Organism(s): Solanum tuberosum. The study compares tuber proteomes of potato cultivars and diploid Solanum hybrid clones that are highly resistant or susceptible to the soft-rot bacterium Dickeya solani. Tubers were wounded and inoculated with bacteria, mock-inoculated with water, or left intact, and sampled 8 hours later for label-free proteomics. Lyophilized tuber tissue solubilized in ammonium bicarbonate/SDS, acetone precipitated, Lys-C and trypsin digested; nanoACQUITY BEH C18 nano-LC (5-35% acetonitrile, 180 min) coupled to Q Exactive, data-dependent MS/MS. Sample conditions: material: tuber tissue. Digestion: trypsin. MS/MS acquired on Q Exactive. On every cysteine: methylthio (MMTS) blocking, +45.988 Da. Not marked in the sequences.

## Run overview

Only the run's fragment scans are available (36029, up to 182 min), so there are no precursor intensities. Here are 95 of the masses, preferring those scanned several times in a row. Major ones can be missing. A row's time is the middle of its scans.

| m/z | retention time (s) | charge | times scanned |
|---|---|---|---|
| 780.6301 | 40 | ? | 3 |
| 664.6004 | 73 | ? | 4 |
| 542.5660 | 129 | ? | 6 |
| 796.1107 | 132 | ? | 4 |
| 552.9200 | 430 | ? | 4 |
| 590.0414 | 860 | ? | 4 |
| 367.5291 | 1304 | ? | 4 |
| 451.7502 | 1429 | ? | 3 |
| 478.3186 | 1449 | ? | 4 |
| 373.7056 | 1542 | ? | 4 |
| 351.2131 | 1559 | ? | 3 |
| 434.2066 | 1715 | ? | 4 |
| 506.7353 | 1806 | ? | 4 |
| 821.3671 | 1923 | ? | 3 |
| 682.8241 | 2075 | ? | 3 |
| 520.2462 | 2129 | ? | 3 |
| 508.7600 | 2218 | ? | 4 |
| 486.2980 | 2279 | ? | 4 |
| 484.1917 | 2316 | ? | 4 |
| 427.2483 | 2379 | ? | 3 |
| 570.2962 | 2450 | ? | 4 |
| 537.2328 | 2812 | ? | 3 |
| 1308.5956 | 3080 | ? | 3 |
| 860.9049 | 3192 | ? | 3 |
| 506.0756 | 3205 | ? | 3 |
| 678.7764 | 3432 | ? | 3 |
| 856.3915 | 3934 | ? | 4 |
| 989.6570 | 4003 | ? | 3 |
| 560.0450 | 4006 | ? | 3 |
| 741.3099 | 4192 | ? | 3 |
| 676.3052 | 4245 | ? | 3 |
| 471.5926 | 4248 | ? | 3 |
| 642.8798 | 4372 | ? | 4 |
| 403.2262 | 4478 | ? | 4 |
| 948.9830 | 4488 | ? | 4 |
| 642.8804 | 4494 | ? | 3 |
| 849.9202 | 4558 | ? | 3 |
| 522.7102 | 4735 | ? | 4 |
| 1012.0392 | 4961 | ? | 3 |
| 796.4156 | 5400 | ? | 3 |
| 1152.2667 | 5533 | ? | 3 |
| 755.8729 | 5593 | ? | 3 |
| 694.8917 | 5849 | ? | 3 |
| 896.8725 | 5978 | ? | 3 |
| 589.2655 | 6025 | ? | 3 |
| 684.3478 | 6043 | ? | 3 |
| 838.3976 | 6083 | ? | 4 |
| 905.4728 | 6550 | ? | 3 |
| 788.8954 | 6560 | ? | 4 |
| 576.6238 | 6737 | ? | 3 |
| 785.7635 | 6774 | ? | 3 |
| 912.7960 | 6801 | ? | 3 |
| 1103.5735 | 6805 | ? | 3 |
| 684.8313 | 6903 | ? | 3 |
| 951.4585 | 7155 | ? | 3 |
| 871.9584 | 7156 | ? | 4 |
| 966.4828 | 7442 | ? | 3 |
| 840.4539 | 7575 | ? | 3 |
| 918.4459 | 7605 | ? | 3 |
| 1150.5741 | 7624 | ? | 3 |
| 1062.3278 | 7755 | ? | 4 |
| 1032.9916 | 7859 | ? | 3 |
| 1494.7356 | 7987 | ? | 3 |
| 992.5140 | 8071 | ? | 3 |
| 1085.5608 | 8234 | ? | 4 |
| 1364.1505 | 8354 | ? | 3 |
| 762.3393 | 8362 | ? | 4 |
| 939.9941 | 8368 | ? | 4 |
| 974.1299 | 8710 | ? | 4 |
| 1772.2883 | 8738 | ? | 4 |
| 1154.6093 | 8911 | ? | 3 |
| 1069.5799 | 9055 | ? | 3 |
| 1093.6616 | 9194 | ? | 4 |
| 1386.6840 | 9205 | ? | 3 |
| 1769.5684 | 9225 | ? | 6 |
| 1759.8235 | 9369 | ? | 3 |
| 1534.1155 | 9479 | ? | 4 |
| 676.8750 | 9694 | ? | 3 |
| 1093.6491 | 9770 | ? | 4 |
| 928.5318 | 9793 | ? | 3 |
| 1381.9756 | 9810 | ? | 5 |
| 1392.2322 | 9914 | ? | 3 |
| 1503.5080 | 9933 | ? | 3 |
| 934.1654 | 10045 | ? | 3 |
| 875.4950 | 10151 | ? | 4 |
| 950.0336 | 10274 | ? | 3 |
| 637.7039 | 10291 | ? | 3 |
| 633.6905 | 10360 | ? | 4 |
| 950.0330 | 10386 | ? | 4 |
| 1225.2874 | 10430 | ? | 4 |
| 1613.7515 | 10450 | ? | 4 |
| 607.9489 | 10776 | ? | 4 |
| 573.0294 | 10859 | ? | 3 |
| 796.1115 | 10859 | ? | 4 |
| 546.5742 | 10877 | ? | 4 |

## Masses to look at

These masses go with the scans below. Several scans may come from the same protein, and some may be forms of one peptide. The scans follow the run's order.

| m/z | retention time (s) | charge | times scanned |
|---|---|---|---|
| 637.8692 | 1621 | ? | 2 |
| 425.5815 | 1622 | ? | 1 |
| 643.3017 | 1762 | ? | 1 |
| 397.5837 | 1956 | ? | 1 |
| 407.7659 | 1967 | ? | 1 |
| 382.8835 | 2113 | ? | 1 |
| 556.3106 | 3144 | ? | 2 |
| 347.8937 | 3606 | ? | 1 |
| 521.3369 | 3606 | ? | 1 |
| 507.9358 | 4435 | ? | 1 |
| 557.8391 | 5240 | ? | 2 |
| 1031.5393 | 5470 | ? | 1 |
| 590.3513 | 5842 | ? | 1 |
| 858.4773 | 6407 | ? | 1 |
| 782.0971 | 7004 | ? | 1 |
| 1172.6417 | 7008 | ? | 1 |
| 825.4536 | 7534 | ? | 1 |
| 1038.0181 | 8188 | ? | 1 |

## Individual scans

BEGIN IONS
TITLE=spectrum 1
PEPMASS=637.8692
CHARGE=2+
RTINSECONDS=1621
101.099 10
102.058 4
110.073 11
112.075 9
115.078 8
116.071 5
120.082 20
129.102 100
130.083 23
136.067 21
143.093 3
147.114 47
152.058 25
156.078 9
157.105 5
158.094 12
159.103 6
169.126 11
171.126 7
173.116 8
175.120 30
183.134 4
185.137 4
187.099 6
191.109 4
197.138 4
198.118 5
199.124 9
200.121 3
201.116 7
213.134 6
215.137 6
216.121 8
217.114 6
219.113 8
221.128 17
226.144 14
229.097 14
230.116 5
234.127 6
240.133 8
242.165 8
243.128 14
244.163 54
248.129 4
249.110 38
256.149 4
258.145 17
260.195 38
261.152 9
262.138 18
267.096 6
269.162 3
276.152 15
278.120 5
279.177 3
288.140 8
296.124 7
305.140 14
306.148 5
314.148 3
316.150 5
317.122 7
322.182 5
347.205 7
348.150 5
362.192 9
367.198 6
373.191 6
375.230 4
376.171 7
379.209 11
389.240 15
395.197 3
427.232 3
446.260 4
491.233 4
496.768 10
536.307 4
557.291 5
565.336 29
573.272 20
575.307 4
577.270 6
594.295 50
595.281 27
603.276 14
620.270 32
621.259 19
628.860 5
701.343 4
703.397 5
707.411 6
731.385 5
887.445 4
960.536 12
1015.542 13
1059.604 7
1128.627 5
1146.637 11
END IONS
Interpretation: KSVGSLKEADLK
Posterior probability: 0.90
Not ruled out: n/a
What each peak is:
129.102	y1-H2O
147.114	y1
260.195	y2
1015.542	b10
960.536	y9
1146.637	y11
1059.604	y10
557.291	y5-H2O
1128.627	b11
703.397	y6
628.860	parent-H2O^2
575.307	y5
446.260	y4

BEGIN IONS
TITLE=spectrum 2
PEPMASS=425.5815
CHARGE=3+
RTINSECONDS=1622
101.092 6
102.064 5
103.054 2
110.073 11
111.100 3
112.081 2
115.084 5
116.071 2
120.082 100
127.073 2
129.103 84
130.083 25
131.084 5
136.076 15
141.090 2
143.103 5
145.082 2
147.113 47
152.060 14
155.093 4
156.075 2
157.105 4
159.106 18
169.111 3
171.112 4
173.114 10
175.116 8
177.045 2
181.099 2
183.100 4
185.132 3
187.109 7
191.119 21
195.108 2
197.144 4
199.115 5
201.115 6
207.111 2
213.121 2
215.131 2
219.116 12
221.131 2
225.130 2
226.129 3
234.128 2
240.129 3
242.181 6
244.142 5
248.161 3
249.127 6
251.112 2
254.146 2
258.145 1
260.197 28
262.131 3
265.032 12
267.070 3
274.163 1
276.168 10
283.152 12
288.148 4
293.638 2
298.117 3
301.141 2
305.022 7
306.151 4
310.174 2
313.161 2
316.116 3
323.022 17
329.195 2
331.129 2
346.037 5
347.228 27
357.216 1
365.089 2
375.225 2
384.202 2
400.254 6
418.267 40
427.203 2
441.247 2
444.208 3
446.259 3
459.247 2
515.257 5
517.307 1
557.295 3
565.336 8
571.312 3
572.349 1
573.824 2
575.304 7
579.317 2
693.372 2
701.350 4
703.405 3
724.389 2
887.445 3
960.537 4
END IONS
The same neutral mass as scan 1, at another charge and at about the same time. The peaks in common include scan 1's y1, y2, y4, y5, y6 and y9.
Interpretation: KSVGSLKEADLK
Posterior probability: 0.90
Not ruled out: n/a
What each peak is:
129.103	y1-H2O
147.113	y1
260.197	y2
575.304	y5
960.537	y9
557.295	y5-H2O
703.405	y6
446.259	y4
375.225	y3
441.247	b5-H2O
573.824	y11^2
357.216	y3-H2O

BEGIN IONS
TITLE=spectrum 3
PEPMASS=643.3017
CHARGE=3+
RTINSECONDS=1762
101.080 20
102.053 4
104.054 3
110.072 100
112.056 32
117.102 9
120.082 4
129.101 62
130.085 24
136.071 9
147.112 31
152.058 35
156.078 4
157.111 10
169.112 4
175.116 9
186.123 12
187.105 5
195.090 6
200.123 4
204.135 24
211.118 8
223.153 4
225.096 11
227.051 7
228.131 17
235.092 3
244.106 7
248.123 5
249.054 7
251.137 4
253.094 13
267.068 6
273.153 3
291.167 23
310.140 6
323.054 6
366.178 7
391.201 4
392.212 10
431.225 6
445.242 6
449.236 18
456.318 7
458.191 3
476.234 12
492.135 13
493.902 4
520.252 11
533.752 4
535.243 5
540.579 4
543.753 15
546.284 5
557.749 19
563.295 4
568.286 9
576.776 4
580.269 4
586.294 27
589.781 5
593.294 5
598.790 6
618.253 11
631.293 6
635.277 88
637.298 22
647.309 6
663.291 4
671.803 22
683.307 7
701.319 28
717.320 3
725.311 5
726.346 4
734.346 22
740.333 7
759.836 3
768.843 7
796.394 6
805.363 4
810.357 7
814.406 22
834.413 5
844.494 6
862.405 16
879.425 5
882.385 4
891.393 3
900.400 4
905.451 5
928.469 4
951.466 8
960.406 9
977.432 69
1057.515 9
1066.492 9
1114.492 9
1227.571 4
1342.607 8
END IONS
Interpretation: RYAEDVQDHIDHGTSGK
Posterior probability: 0.99
Not ruled out: n/a
What each peak is:
110.072	Imm-H
635.277	b5
977.432	b8
129.101	y1-H2O
147.112	y1
701.319	y7
586.294	y6
130.085	y1-NH3
204.135	y2
291.167	y3
814.406	y8
637.298	parent-H2O^3
734.346	b6
671.803	b11^2
557.749	b9^2
449.236	y5
862.405	b7
253.094	int DH
476.234	y9^2
186.123	y2-H2O
520.252	b4
225.096	int DH-CO
618.253	b5-NH3
392.212	y4
1114.492	b9
960.406	b8-NH3
568.286	y6-H2O
1066.492	y10
951.466	y9
1342.607	b11
768.843	b13^2
366.178	int DHI
740.333	b12^2
810.357	b14-H2O^2
683.307	y7-H2O
796.394	y8-H2O
647.309	y12^2
431.225	y5-H2O
187.105	y2-NH3
834.413	a7
1227.571	b10
663.291	b11-NH3^2
533.752	y10^2
882.385	b16-H2O^2
717.320	b6-NH3
759.836	b13-H2O^2
273.153	y3-H2O
458.191	int DVQD
891.393	b16^2

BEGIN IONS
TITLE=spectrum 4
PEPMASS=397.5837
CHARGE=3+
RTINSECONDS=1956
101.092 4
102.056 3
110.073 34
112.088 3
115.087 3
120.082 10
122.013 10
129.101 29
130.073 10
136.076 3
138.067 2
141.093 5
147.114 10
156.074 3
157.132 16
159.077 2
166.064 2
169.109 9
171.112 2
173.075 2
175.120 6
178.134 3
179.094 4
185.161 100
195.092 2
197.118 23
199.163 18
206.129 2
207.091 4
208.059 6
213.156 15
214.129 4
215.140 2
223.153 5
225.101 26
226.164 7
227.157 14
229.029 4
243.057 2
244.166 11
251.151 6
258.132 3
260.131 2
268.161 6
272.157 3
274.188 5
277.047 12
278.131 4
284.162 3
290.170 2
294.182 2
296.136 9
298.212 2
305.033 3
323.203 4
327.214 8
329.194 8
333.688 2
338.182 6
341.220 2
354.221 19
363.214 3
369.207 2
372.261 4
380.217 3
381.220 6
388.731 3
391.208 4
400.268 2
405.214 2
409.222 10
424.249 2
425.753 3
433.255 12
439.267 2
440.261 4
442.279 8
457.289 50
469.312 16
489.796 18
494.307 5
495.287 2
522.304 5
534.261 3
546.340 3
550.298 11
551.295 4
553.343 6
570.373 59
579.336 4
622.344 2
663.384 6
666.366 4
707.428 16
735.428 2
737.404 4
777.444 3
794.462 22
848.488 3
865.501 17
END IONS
Interpretation: VILASHLGRPK
Posterior probability: 0.99
Not ruled out: n/a
What each peak is:
570.373	y5
457.289	y4
110.073	Imm-H
129.101	y1-H2O
794.462	y7
354.221	y6^2
489.796	y9^2
865.501	y8
707.428	y6
213.156	b2
433.255	y8^2
244.166	y2
409.222	int LASH
147.114	y1
296.136	int ASH
327.214	int LGR
553.343	y5-NH3
338.182	int SHL
440.261	y4-NH3
388.731	y7-H2O^2
546.340	y10^2
112.088	Imm-R-NH3
777.444	y7-NH3
424.249	y8-H2O^2
298.212	int ILA
400.268	y3

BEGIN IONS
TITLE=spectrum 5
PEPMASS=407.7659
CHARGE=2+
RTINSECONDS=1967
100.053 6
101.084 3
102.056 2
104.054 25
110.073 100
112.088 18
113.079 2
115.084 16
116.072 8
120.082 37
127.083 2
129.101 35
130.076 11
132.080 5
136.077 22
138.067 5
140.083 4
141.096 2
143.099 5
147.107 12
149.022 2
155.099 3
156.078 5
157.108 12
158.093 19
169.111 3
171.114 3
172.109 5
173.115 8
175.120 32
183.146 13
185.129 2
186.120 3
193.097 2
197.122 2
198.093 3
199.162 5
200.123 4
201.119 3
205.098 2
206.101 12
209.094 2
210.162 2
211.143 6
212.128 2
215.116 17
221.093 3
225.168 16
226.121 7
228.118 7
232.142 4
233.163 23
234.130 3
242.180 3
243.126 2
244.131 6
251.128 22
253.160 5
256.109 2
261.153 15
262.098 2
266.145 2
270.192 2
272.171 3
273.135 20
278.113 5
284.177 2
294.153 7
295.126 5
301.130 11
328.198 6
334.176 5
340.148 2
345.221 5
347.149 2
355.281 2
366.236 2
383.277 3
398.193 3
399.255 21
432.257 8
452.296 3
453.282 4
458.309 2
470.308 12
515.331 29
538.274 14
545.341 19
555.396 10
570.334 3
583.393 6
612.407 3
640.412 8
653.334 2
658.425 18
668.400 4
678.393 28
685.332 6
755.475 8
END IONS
Interpretation: LRLSGIR
Posterior probability: 0.15
Not ruled out: LRISGLR 0.15; LRLSIGR 0.05; none of these 0.65
What each peak is for the first candidate:
175.120	y1
399.255	parent-NH3^2
545.341	y5
158.093	y1-NH3
112.088	Imm-R-NH3
470.308	b4
157.108	y1-H2O
640.412	b6
432.257	y4
328.198	y3-NH3
345.221	y3
453.282	b4-NH3
452.296	b4-H2O
383.277	b3
355.281	a3
270.192	b2

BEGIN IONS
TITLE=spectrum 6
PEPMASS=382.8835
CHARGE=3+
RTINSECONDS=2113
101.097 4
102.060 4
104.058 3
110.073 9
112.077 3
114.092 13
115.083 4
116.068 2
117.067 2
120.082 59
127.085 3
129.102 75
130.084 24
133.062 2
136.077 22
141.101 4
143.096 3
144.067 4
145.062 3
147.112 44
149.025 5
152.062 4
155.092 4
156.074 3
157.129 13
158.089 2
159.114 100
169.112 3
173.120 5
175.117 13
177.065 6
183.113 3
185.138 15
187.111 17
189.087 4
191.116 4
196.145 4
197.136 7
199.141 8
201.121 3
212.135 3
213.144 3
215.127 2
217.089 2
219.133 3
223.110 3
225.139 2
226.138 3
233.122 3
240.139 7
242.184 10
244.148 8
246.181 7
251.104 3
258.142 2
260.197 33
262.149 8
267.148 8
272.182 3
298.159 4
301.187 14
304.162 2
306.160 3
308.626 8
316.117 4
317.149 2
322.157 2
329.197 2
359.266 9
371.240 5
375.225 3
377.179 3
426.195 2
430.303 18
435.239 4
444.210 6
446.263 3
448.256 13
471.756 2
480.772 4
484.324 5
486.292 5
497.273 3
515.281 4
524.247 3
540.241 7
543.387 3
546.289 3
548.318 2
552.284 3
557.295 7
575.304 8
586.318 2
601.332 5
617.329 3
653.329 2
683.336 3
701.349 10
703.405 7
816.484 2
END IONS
Compared with scan 2, this peptide measures about 128.09 Da lighter. The peaks in common include scan 2's y1, y2, y3, y4, y5 and y6.
Interpretation: SVGSLKEADLK
Posterior probability: 0.99
Not ruled out: n/a
What each peak is:
159.114	a2
129.102	y1-H2O
147.112	y1
260.197	y2
130.084	y1-NH3
187.111	b2
575.304	y5
703.405	y6
557.295	y5-H2O
444.210	int KEAD
480.772	y9^2
316.117	int EAD
446.263	y4
375.225	y3
816.484	y7

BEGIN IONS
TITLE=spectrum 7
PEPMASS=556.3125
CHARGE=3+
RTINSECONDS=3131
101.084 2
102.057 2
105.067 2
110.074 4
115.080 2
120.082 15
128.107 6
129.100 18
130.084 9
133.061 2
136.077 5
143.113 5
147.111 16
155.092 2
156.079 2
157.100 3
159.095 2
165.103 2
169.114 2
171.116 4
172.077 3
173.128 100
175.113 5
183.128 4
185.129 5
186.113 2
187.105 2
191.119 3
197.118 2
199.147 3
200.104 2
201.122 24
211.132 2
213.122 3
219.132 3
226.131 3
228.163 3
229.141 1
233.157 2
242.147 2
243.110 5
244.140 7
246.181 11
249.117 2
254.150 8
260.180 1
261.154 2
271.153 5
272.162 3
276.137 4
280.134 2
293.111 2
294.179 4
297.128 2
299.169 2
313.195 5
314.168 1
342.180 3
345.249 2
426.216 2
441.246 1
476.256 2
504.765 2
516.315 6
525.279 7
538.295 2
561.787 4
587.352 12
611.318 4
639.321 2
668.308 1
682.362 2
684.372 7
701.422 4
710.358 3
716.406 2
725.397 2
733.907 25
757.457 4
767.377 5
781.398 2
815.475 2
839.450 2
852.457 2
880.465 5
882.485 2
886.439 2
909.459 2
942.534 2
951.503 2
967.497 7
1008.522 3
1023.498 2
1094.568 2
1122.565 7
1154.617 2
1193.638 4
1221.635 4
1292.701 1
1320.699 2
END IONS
Interpretation: SIVGRPDGGAGLAGNVVK
Posterior probability: 0.99
Not ruled out: n/a
What each peak is:
173.128	y3^2
733.907	y16^2
201.122	b2
147.111	y1
587.352	y6
246.181	y2
130.084	y1-NH3
684.372	y15^2
967.497	b11
516.315	y5
243.110	int AGN
185.129	int LA
294.179	y6^2
757.457	y8
115.080	y2-NH3^2
942.534	y11
725.397	b7
345.249	y3
299.169	int GAGL
1154.617	y13
1292.701	y14-H2O

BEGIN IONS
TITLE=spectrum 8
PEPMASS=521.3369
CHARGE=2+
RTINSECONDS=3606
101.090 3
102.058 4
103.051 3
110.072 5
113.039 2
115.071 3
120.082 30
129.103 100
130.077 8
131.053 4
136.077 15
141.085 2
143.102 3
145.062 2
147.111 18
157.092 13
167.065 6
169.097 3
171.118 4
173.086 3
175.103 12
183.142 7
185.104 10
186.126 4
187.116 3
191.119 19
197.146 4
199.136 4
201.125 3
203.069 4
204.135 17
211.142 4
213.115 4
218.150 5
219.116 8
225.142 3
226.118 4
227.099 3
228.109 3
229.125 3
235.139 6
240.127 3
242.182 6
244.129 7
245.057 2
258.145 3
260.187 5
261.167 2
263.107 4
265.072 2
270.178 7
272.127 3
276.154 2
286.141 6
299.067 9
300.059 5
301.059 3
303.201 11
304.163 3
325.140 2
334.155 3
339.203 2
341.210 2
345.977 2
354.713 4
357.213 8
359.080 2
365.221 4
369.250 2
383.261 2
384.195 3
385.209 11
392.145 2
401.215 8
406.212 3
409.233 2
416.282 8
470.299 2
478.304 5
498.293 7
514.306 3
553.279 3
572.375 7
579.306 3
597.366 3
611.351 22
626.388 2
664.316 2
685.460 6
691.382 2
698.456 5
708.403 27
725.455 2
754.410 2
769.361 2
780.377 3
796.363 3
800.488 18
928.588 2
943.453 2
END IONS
Interpretation: LKDLGVLVGK
Posterior probability: 0.99
Not ruled out: n/a
What each peak is:
129.103	y1-H2O
800.488	y8
147.111	y1
204.135	y2
303.201	y3
357.213	b3
416.282	y4
572.375	y6
242.182	b2
685.460	y7
186.126	y2-H2O
626.388	b6
928.588	y9
470.299	b4
339.203	b3-H2O

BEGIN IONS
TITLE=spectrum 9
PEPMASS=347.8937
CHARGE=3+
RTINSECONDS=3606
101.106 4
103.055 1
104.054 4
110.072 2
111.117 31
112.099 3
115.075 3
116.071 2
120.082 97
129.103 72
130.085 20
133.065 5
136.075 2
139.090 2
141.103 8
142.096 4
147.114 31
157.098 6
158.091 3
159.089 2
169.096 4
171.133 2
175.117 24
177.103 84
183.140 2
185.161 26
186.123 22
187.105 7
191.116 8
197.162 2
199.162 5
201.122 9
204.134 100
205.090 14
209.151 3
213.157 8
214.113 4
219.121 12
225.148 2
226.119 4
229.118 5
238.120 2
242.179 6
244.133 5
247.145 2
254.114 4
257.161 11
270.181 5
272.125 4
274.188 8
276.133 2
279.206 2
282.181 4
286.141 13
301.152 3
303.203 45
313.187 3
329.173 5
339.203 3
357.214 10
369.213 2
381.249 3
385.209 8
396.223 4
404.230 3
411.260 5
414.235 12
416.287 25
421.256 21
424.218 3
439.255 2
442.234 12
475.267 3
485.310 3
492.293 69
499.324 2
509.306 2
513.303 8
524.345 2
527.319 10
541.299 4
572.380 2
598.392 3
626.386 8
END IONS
The same neutral mass as scan 8, at another charge and at about the same time. Recurring here: that scan's b3, b6, y1, y2, y3, y4 and y6.
Interpretation: LKDLGVLVGK
Posterior probability: 0.99
Not ruled out: n/a
What each peak is:
204.134	y2
129.103	y1-H2O
303.203	y3
147.114	y1
416.287	y4
186.123	y2-H2O
130.085	y1-NH3
286.141	int DLG
414.235	int KDLG
357.214	b3
527.319	b5
626.386	b6
385.209	int DLGV
187.105	y2-NH3
270.181	int LGV
411.260	b8-NH3^2
101.106	Imm-K
598.392	a6
339.203	b3-H2O
509.306	b5-H2O
572.380	y6
499.324	a5

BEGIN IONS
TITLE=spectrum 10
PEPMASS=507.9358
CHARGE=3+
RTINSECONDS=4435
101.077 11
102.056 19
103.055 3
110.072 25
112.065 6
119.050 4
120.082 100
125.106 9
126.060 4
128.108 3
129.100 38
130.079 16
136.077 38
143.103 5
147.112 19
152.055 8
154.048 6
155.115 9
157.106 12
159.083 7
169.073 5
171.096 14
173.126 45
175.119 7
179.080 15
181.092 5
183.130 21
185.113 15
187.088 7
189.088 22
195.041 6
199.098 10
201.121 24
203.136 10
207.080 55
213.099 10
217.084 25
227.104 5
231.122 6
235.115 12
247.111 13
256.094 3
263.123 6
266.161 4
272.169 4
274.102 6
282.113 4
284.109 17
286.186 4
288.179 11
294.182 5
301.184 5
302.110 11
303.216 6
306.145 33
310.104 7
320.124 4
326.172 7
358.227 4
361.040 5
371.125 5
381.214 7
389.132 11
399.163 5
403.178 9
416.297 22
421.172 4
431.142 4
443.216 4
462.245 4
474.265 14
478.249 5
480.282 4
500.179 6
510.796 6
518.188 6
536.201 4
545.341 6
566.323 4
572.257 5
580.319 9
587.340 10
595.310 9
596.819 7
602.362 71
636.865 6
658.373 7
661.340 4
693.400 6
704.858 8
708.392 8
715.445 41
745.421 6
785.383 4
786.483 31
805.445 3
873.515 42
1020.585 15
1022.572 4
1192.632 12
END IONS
Interpretation: LSEGDSFKLLEQR
Posterior probability: 0.95
Not ruled out: n/a
What each peak is:
120.082	Imm-F
173.126	a2
786.483	y6
201.121	b2
102.056	Imm-E
1020.585	y8
1192.632	y10
389.132	int SEGD
704.858	y12^2
175.119	y1
596.819	y10^2
510.796	y8^2
274.102	int SEG
661.340	y11^2
256.094	int SEG-H2O

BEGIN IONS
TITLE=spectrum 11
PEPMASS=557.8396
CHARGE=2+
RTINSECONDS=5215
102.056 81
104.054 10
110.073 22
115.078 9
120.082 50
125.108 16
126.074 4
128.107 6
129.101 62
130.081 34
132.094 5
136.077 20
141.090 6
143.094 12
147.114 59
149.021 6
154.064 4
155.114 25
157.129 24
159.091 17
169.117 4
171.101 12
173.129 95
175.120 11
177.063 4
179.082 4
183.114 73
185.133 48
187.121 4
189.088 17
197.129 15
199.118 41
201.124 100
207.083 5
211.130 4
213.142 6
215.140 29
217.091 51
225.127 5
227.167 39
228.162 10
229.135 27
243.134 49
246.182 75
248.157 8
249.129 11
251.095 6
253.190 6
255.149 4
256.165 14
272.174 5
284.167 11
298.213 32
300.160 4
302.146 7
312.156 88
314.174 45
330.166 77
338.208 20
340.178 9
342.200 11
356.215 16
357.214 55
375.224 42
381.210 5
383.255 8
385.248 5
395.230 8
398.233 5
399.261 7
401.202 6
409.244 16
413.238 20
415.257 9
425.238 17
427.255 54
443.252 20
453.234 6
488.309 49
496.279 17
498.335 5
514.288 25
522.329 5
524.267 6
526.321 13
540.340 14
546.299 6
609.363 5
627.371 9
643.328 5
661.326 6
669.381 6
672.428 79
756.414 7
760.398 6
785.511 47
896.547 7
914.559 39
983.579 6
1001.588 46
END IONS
Interpretation: LSELLAIEVK
Posterior probability: 0.99
Not ruled out: n/a
What each peak is:
201.124	b2
173.129	a2
312.156	b3-H2O
102.056	Imm-E
672.428	y6
330.166	b3
246.182	y2
183.114	b2-H2O
147.114	y1
357.214	y3-H2O
427.255	int ELLA
243.134	int EL
488.309	y4
785.511	y7
1001.588	y9
314.174	int AIE
375.224	y3
914.559	y8
298.213	int LLA
215.140	int EL-CO
413.238	int AIEV
443.252	b4
425.238	b4-H2O
342.200	int IEV
415.257	a4
627.371	b6
896.547	y8-H2O
983.579	y9-H2O
609.363	b6-H2O

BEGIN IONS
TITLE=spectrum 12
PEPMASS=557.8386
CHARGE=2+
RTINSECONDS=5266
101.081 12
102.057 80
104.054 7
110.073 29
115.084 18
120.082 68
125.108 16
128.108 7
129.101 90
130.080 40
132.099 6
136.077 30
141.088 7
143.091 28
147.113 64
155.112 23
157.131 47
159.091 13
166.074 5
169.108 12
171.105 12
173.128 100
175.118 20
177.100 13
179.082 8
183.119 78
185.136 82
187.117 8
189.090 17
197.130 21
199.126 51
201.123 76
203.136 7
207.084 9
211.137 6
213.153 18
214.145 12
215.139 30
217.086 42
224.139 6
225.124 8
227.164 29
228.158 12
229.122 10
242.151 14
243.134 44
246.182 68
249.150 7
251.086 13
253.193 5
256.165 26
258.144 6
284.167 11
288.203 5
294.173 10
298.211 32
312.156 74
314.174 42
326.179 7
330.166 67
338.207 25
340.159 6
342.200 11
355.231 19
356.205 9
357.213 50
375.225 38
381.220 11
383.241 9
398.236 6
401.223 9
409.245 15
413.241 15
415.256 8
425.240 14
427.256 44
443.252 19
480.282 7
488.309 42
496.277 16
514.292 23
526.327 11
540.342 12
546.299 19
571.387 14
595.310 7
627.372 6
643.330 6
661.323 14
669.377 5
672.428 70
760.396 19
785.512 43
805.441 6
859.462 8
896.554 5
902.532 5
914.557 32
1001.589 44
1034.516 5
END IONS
The same precursor as scan 11. Shared peaks include scan 11's y1, y2, y3, y4, y6, y7, y8 and y9.
Interpretation: LSELLAIEVK
Posterior probability: 0.99
Not ruled out: n/a
What each peak is:
173.128	a2
102.057	Imm-E
201.123	b2
312.156	b3-H2O
672.428	y6
246.182	y2
330.166	b3
147.113	y1
357.213	y3-H2O
1001.589	y9
427.256	int ELLA
785.512	y7
314.174	int AIE
488.309	y4
375.225	y3
298.211	int LLA
914.557	y8
443.252	b4
413.241	int AIEV
425.240	b4-H2O
415.256	a4
627.372	b6
896.554	y8-H2O

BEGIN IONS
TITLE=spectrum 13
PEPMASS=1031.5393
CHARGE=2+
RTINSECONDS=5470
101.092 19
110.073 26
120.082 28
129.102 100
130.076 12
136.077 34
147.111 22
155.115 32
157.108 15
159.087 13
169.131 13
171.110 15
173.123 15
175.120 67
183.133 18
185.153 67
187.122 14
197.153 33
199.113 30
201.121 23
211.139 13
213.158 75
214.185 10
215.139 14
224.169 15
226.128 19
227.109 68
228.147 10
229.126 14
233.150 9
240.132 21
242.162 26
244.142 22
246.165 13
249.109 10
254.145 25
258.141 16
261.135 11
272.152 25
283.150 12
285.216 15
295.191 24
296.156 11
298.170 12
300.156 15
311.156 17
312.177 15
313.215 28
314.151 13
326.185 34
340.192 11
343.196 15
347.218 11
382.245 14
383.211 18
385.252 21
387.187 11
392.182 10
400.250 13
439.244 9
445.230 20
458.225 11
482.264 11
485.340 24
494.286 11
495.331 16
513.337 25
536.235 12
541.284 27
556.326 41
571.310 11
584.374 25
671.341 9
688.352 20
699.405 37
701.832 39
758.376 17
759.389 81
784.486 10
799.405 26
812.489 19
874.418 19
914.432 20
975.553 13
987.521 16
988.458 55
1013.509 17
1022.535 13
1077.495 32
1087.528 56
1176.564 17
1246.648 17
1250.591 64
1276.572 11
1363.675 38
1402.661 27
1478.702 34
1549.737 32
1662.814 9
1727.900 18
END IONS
Interpretation: KLASLADLYVNDAFGTAHR
Posterior probability: 0.99
Not ruled out: n/a
What each peak is:
759.389	y7
175.120	y1
1250.591	y11
1087.528	y10
988.458	y9
1363.675	y12
699.405	b7
1478.702	y13
136.077	Imm-Y
1549.737	y14
120.082	Imm-F
541.284	y5
110.073	Imm-H
513.337	b5
584.374	b6
688.352	y6
812.489	b8
874.418	y8
383.211	y3
495.331	b5-H2O
157.108	y1-H2O
343.196	int ASLA
300.156	int LAD
312.177	y2
382.245	b4-H2O
1022.535	parent-H2O^2
975.553	b9
400.250	b4
387.187	int SLAD
392.182	int DLY
1662.814	y15

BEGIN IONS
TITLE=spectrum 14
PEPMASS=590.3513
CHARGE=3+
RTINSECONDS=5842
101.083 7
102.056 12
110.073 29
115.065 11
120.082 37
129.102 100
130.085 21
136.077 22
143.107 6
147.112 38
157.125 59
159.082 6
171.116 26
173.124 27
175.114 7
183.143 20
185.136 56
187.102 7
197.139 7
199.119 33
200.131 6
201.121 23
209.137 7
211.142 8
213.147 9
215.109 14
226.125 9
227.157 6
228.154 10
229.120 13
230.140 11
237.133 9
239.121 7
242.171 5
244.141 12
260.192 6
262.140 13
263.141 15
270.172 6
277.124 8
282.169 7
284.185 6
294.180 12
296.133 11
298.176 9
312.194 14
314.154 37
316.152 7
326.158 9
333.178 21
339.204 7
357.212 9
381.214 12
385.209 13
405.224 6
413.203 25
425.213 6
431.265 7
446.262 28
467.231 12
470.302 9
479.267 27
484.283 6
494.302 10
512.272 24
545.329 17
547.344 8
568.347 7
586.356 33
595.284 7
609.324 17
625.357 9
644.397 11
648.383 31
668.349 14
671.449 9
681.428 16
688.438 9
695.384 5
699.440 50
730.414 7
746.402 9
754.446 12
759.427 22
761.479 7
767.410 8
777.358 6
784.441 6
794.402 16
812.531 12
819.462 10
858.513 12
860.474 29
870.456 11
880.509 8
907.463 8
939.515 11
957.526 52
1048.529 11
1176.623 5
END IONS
Interpretation: TKGVSLLLPTDVVIADK
Posterior probability: 0.99
Not ruled out: n/a
What each peak is:
129.102	y1-H2O
957.526	y9
699.440	b7
147.112	y1
586.356	b6
860.474	y8
446.262	y4
479.267	y9^2
413.203	int PTDV
512.272	int PTDVV
759.427	y7
333.178	y3
130.085	y1-NH3
545.329	y5
681.428	b7-H2O
312.194	int LPT
262.140	y2
812.531	b8
294.180	int LPT-H2O
939.515	y9-H2O
644.397	y6
357.212	int GVSL
625.357	int PTDVVI
671.449	a7
568.347	b6-H2O
316.152	y3-NH3

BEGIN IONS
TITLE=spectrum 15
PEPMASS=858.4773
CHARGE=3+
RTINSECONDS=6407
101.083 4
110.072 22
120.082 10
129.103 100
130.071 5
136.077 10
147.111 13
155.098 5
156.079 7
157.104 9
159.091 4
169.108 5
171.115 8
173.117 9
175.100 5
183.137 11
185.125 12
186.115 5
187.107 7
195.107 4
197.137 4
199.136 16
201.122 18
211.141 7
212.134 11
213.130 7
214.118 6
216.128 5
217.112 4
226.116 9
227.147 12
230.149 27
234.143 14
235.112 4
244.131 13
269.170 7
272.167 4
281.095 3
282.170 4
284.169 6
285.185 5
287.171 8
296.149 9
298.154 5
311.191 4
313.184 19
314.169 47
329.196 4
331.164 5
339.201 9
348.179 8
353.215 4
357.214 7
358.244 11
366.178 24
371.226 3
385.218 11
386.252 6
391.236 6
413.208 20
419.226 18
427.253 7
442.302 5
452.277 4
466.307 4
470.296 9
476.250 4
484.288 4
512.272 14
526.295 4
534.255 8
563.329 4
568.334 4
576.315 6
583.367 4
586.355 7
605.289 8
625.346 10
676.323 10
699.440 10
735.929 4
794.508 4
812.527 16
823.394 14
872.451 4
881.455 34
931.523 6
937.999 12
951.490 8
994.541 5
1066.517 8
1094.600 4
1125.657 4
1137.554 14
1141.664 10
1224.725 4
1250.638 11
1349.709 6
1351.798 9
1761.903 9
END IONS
Relative to scan 14, this peptide measures about 804.38 Da heavier. Shared peaks include that scan's b6, b7, b8 and y1. Shifted by that mass: that scan's y2 to 1066.517 (y10 here), y3 to 1137.554 (y11 here), y4 to 1250.638 (y12 here), y5 to 1349.709 (y13 here), y9 to 1761.903 (y17 here).
Interpretation: TKGVSLLLPTDVVIADKFAADANSK
Posterior probability: 0.99
Not ruled out: n/a
What each peak is:
129.103	y1-H2O
314.169	int DVV
881.455	y17^2
230.149	b2
419.226	y4
812.527	b8
512.272	int PTDVV
1137.554	y11
234.143	y2
823.394	y8
244.131	int GVS
147.111	y1
937.999	y18^2
1250.638	y12
120.082	Imm-F
676.323	y7
699.440	b7
226.116	int GVS-H2O
1761.903	y17
605.289	y6
287.171	b3
534.255	y5
1066.517	y10
951.490	y9
357.214	int GVSL
586.355	b6
427.253	int DVVI
1349.709	y13
994.541	y19^2
331.164	y3-NH3
1094.600	y21^2
563.329	b11^2
872.451	y17-H2O^2
1224.725	b12
1125.657	b11
476.250	y9^2
794.508	b8-H2O
Probably mixed in: LDHPLPLPSVLGSPFK, charge 2, m/z 858.99; its peaks: b3 366.178, y3 391.236, b5 576.315, y9 931.523, y11 1141.664, y13 1351.798

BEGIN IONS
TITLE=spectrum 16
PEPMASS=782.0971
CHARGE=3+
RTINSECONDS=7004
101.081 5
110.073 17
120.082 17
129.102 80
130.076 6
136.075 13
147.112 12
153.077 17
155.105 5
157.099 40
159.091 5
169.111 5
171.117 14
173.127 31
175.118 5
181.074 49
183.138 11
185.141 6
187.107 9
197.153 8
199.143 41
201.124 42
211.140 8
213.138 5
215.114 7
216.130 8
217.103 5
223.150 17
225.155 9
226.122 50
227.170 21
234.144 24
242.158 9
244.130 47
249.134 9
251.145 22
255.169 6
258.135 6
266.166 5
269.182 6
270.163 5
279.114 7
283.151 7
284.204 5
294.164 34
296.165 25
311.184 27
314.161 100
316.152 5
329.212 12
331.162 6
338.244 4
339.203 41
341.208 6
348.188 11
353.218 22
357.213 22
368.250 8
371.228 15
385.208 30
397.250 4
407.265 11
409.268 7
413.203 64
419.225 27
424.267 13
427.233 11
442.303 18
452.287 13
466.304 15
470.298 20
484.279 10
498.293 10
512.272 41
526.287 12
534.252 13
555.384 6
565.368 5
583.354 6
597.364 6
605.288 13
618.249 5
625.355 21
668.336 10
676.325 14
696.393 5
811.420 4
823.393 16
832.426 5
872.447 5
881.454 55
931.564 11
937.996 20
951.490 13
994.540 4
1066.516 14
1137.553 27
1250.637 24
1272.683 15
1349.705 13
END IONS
Compared with scan 15, the neutral mass is about 229.14 Da lighter. Shared peaks include scan 15's y9, y10, y11, y12, y13, y17^2, y18^2 and y19^2. Shifted by that mass: scan 15's b6 to 357.213 (b4 here), b7 to 470.298 (b5 here).
Interpretation: GVSLLLPTDVVIADKFAADANSK
Posterior probability: 0.99
Not ruled out: n/a
What each peak is:
129.102	a2
413.203	int PTDV
881.454	y17^2
226.122	b3-H2O
244.130	b3
512.272	int PTDVV
339.203	b4-H2O
157.099	b2
419.225	y4
1137.553	y11
234.144	y2
1250.637	y12
357.213	b4
625.355	int PTDVVI
470.298	b5
937.996	y18^2
442.303	a5
120.082	Imm-F
823.393	y8
1066.516	y10
676.325	y7
1349.705	y13
951.490	y9
452.287	b5-H2O
534.252	y5
605.288	y6
147.112	y1
348.188	y3
331.162	y3-NH3
565.368	b6-H2O
872.447	y17-H2O^2
316.152	int TDV
994.540	y19^2

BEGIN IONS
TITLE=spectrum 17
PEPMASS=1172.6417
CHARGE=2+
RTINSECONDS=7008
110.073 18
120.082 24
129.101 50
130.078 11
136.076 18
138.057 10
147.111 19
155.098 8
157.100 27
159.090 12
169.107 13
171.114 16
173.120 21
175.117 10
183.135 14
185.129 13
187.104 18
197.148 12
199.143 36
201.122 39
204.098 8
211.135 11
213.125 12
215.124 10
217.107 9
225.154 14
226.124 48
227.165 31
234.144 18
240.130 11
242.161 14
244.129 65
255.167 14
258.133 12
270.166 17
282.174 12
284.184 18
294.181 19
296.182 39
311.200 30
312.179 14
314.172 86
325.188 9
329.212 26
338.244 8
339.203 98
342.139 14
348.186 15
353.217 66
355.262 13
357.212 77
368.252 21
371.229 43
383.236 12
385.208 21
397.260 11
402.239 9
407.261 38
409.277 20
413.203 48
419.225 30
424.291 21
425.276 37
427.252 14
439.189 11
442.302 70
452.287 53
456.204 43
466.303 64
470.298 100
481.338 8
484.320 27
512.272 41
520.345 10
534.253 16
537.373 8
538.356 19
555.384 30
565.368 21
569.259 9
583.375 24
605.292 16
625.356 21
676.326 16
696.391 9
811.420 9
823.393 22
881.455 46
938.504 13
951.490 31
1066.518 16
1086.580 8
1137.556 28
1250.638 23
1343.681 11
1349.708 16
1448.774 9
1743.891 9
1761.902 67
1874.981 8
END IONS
The same neutral mass as scan 16, in a different charge state and at about the same time. Shared peaks include scan 16's y7, y8, y9, y10, y11, y12, y13 and y17^2.
Interpretation: GVSLLLPTDVVIADKFAADANSK
Posterior probability: 0.99
Not ruled out: n/a
What each peak is:
470.298	b5
339.203	b4-H2O
314.172	int DVV
357.212	b4
442.302	a5
1761.902	y17
244.129	b3
452.287	b5-H2O
129.101	a2
413.203	int PTDV
881.455	y17^2
512.272	int PTDVV
425.276	int LLPT
951.490	y9
419.225	y4
555.384	a6
1137.556	y11
157.100	b2
583.375	b6
120.082	Imm-F
1250.638	y12
823.393	y8
565.368	b6-H2O
625.356	int PTDVVI
147.111	y1
234.144	y2
676.326	y7
1066.518	y10
1349.708	y13
534.253	y5
605.292	y6
348.186	y3
1448.774	y14
1743.891	y17-H2O
1874.981	y18

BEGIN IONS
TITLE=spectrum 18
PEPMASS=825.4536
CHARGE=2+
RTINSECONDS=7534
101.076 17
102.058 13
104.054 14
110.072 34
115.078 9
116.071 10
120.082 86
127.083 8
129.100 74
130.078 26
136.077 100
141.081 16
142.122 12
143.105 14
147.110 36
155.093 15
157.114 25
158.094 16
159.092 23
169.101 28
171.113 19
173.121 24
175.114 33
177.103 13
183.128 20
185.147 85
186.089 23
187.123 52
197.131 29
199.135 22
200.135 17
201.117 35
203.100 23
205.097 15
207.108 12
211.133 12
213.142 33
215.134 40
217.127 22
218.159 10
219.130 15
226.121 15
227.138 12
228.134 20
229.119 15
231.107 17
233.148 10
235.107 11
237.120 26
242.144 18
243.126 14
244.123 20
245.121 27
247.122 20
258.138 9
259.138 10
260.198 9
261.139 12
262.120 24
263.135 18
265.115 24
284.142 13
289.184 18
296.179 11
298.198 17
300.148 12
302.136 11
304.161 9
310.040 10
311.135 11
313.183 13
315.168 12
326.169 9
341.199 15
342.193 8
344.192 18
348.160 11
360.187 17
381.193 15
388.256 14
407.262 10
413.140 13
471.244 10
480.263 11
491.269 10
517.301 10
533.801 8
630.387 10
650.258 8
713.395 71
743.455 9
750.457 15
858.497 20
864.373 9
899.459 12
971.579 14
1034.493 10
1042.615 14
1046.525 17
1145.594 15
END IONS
Interpretation: ITYTEAIDILEVAAK
Posterior probability: 0.90
Not ruled out: n/a
What each peak is:
136.077	Imm-Y
147.110	y1
197.131	b2-H2O
858.497	y8
289.184	y3
360.187	b3-H2O
388.256	y4
1042.615	y10
971.579	y9
630.387	y6
517.301	y5
743.455	y7

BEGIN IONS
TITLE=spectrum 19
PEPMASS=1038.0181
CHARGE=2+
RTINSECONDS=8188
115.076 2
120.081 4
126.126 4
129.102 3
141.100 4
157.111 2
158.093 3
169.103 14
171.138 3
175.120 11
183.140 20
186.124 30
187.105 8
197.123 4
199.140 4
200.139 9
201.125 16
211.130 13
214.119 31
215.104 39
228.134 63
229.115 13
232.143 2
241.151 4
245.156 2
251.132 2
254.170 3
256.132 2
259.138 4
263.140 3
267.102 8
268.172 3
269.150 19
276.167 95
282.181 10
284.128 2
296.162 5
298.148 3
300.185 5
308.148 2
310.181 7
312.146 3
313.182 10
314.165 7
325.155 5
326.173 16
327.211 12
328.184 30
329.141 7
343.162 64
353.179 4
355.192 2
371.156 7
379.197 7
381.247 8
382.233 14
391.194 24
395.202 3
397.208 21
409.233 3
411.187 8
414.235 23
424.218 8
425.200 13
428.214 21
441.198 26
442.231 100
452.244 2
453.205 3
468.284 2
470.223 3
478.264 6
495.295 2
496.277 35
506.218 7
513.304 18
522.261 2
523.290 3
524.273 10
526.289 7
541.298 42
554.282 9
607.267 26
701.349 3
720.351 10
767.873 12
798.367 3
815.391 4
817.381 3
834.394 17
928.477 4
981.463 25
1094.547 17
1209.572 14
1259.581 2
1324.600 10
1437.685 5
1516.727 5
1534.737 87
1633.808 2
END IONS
Interpretation: VDLNVPLDDIFNITDDTR
Posterior probability: 0.99
Not ruled out: n/a
What each peak is:
442.231	b4
276.167	y2
1534.737	y13
343.162	int DLN
228.134	int LN
541.298	b5
215.104	b2
214.119	int NV
328.184	b3
186.124	int NV-CO
441.198	int PLDD
607.267	y5
981.463	y8
391.194	y3
414.235	a4
513.304	a5
1094.547	y9
834.394	y7
326.173	int PLD
1209.572	y10
425.200	b4-NH3
767.873	y13^2
175.120	y1
1324.600	y11
524.273	b5-NH3
720.351	y6
554.282	int PLDDI
200.139	int LN-CO
424.218	b4-H2O
187.105	a2
506.218	y4
1516.727	y13-H2O
1437.685	y12
120.081	Imm-F
259.138	y2-NH3
701.349	int PLDDIF
523.290	b5-H2O
158.093	y1-NH3
1633.808	y14

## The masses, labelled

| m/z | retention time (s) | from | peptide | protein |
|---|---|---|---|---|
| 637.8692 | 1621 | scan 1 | KSVGSLKEADLK | Phosphoglycerate kinase (A0ABQ7UW24) |
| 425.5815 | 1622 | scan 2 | KSVGSLKEADLK | Phosphoglycerate kinase (A0ABQ7UW24) |
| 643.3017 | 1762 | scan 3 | RYAEDVQDHIDHGTSGK | alanine--glyoxylate transaminase (A0ABQ7V9A6) |
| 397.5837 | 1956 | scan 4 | VILASHLGRPK | Phosphoglycerate kinase (A0ABQ7UW24) |
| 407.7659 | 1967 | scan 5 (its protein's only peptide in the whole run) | LRLSGIR (only a guess) | F-box domain-containing protein (A0ABQ7UXR5), if the peptide is right (rests on one peptide) |
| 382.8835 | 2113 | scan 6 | SVGSLKEADLK | Phosphoglycerate kinase (A0ABQ7UW24) |
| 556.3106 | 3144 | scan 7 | SIVGRPDGGAGLAGNVVK | asparagine--tRNA ligase (A0ABQ7WGK2) |
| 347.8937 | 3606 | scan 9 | LKDLGVLVGK | alanine--glyoxylate transaminase (A0ABQ7V9A6) |
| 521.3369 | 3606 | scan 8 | LKDLGVLVGK | alanine--glyoxylate transaminase (A0ABQ7V9A6) |
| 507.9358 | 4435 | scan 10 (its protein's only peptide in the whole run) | LSEGDSFKLLEQR | NRC1 (A0ABQ7UZX1) (rests on one peptide) |
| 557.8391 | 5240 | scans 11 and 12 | LSELLAIEVK | Phosphoglycerate kinase (A0ABQ7UW24) |
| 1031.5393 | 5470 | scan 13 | KLASLADLYVNDAFGTAHR | Phosphoglycerate kinase (A0ABQ7UW24) |
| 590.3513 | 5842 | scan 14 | TKGVSLLLPTDVVIADK | Phosphoglycerate kinase (A0ABQ7UW24) |
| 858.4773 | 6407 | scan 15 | TKGVSLLLPTDVVIADKFAADANSK | Phosphoglycerate kinase (A0ABQ7UW24) |
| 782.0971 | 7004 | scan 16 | GVSLLLPTDVVIADKFAADANSK | Phosphoglycerate kinase (A0ABQ7UW24) |
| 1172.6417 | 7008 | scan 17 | GVSLLLPTDVVIADKFAADANSK | Phosphoglycerate kinase (A0ABQ7UW24) |
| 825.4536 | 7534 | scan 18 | ITYTEAIDILEVAAK | asparagine--tRNA ligase (A0ABQ7WGK2) |
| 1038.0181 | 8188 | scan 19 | VDLNVPLDDIFNITDDTR | Phosphoglycerate kinase (A0ABQ7UW24) |

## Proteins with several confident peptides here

- Scans 1, 2, 4, 6, 11, 12, 13, 14, 15, 16, 17 and 19: 9 peptides of Phosphoglycerate kinase (KY290_011903, A0ABQ7UW24). These scans cover residues 5-16, 24-41, 59-69, 84-93, 137-155 and 260-284 of its 401 residues.
- Scans 3, 8 and 9: 2 peptides of alanine--glyoxylate transaminase (KY290_023446, A0ABQ7V9A6). These scans cover residues 231-247 and 429-438 of its 473 residues.
- Scans 7 and 18: 2 peptides of asparagine--tRNA ligase (KY290_006132, A0ABQ7WGK2). These scans cover residues 31-48 and 423-437 of its 580 residues.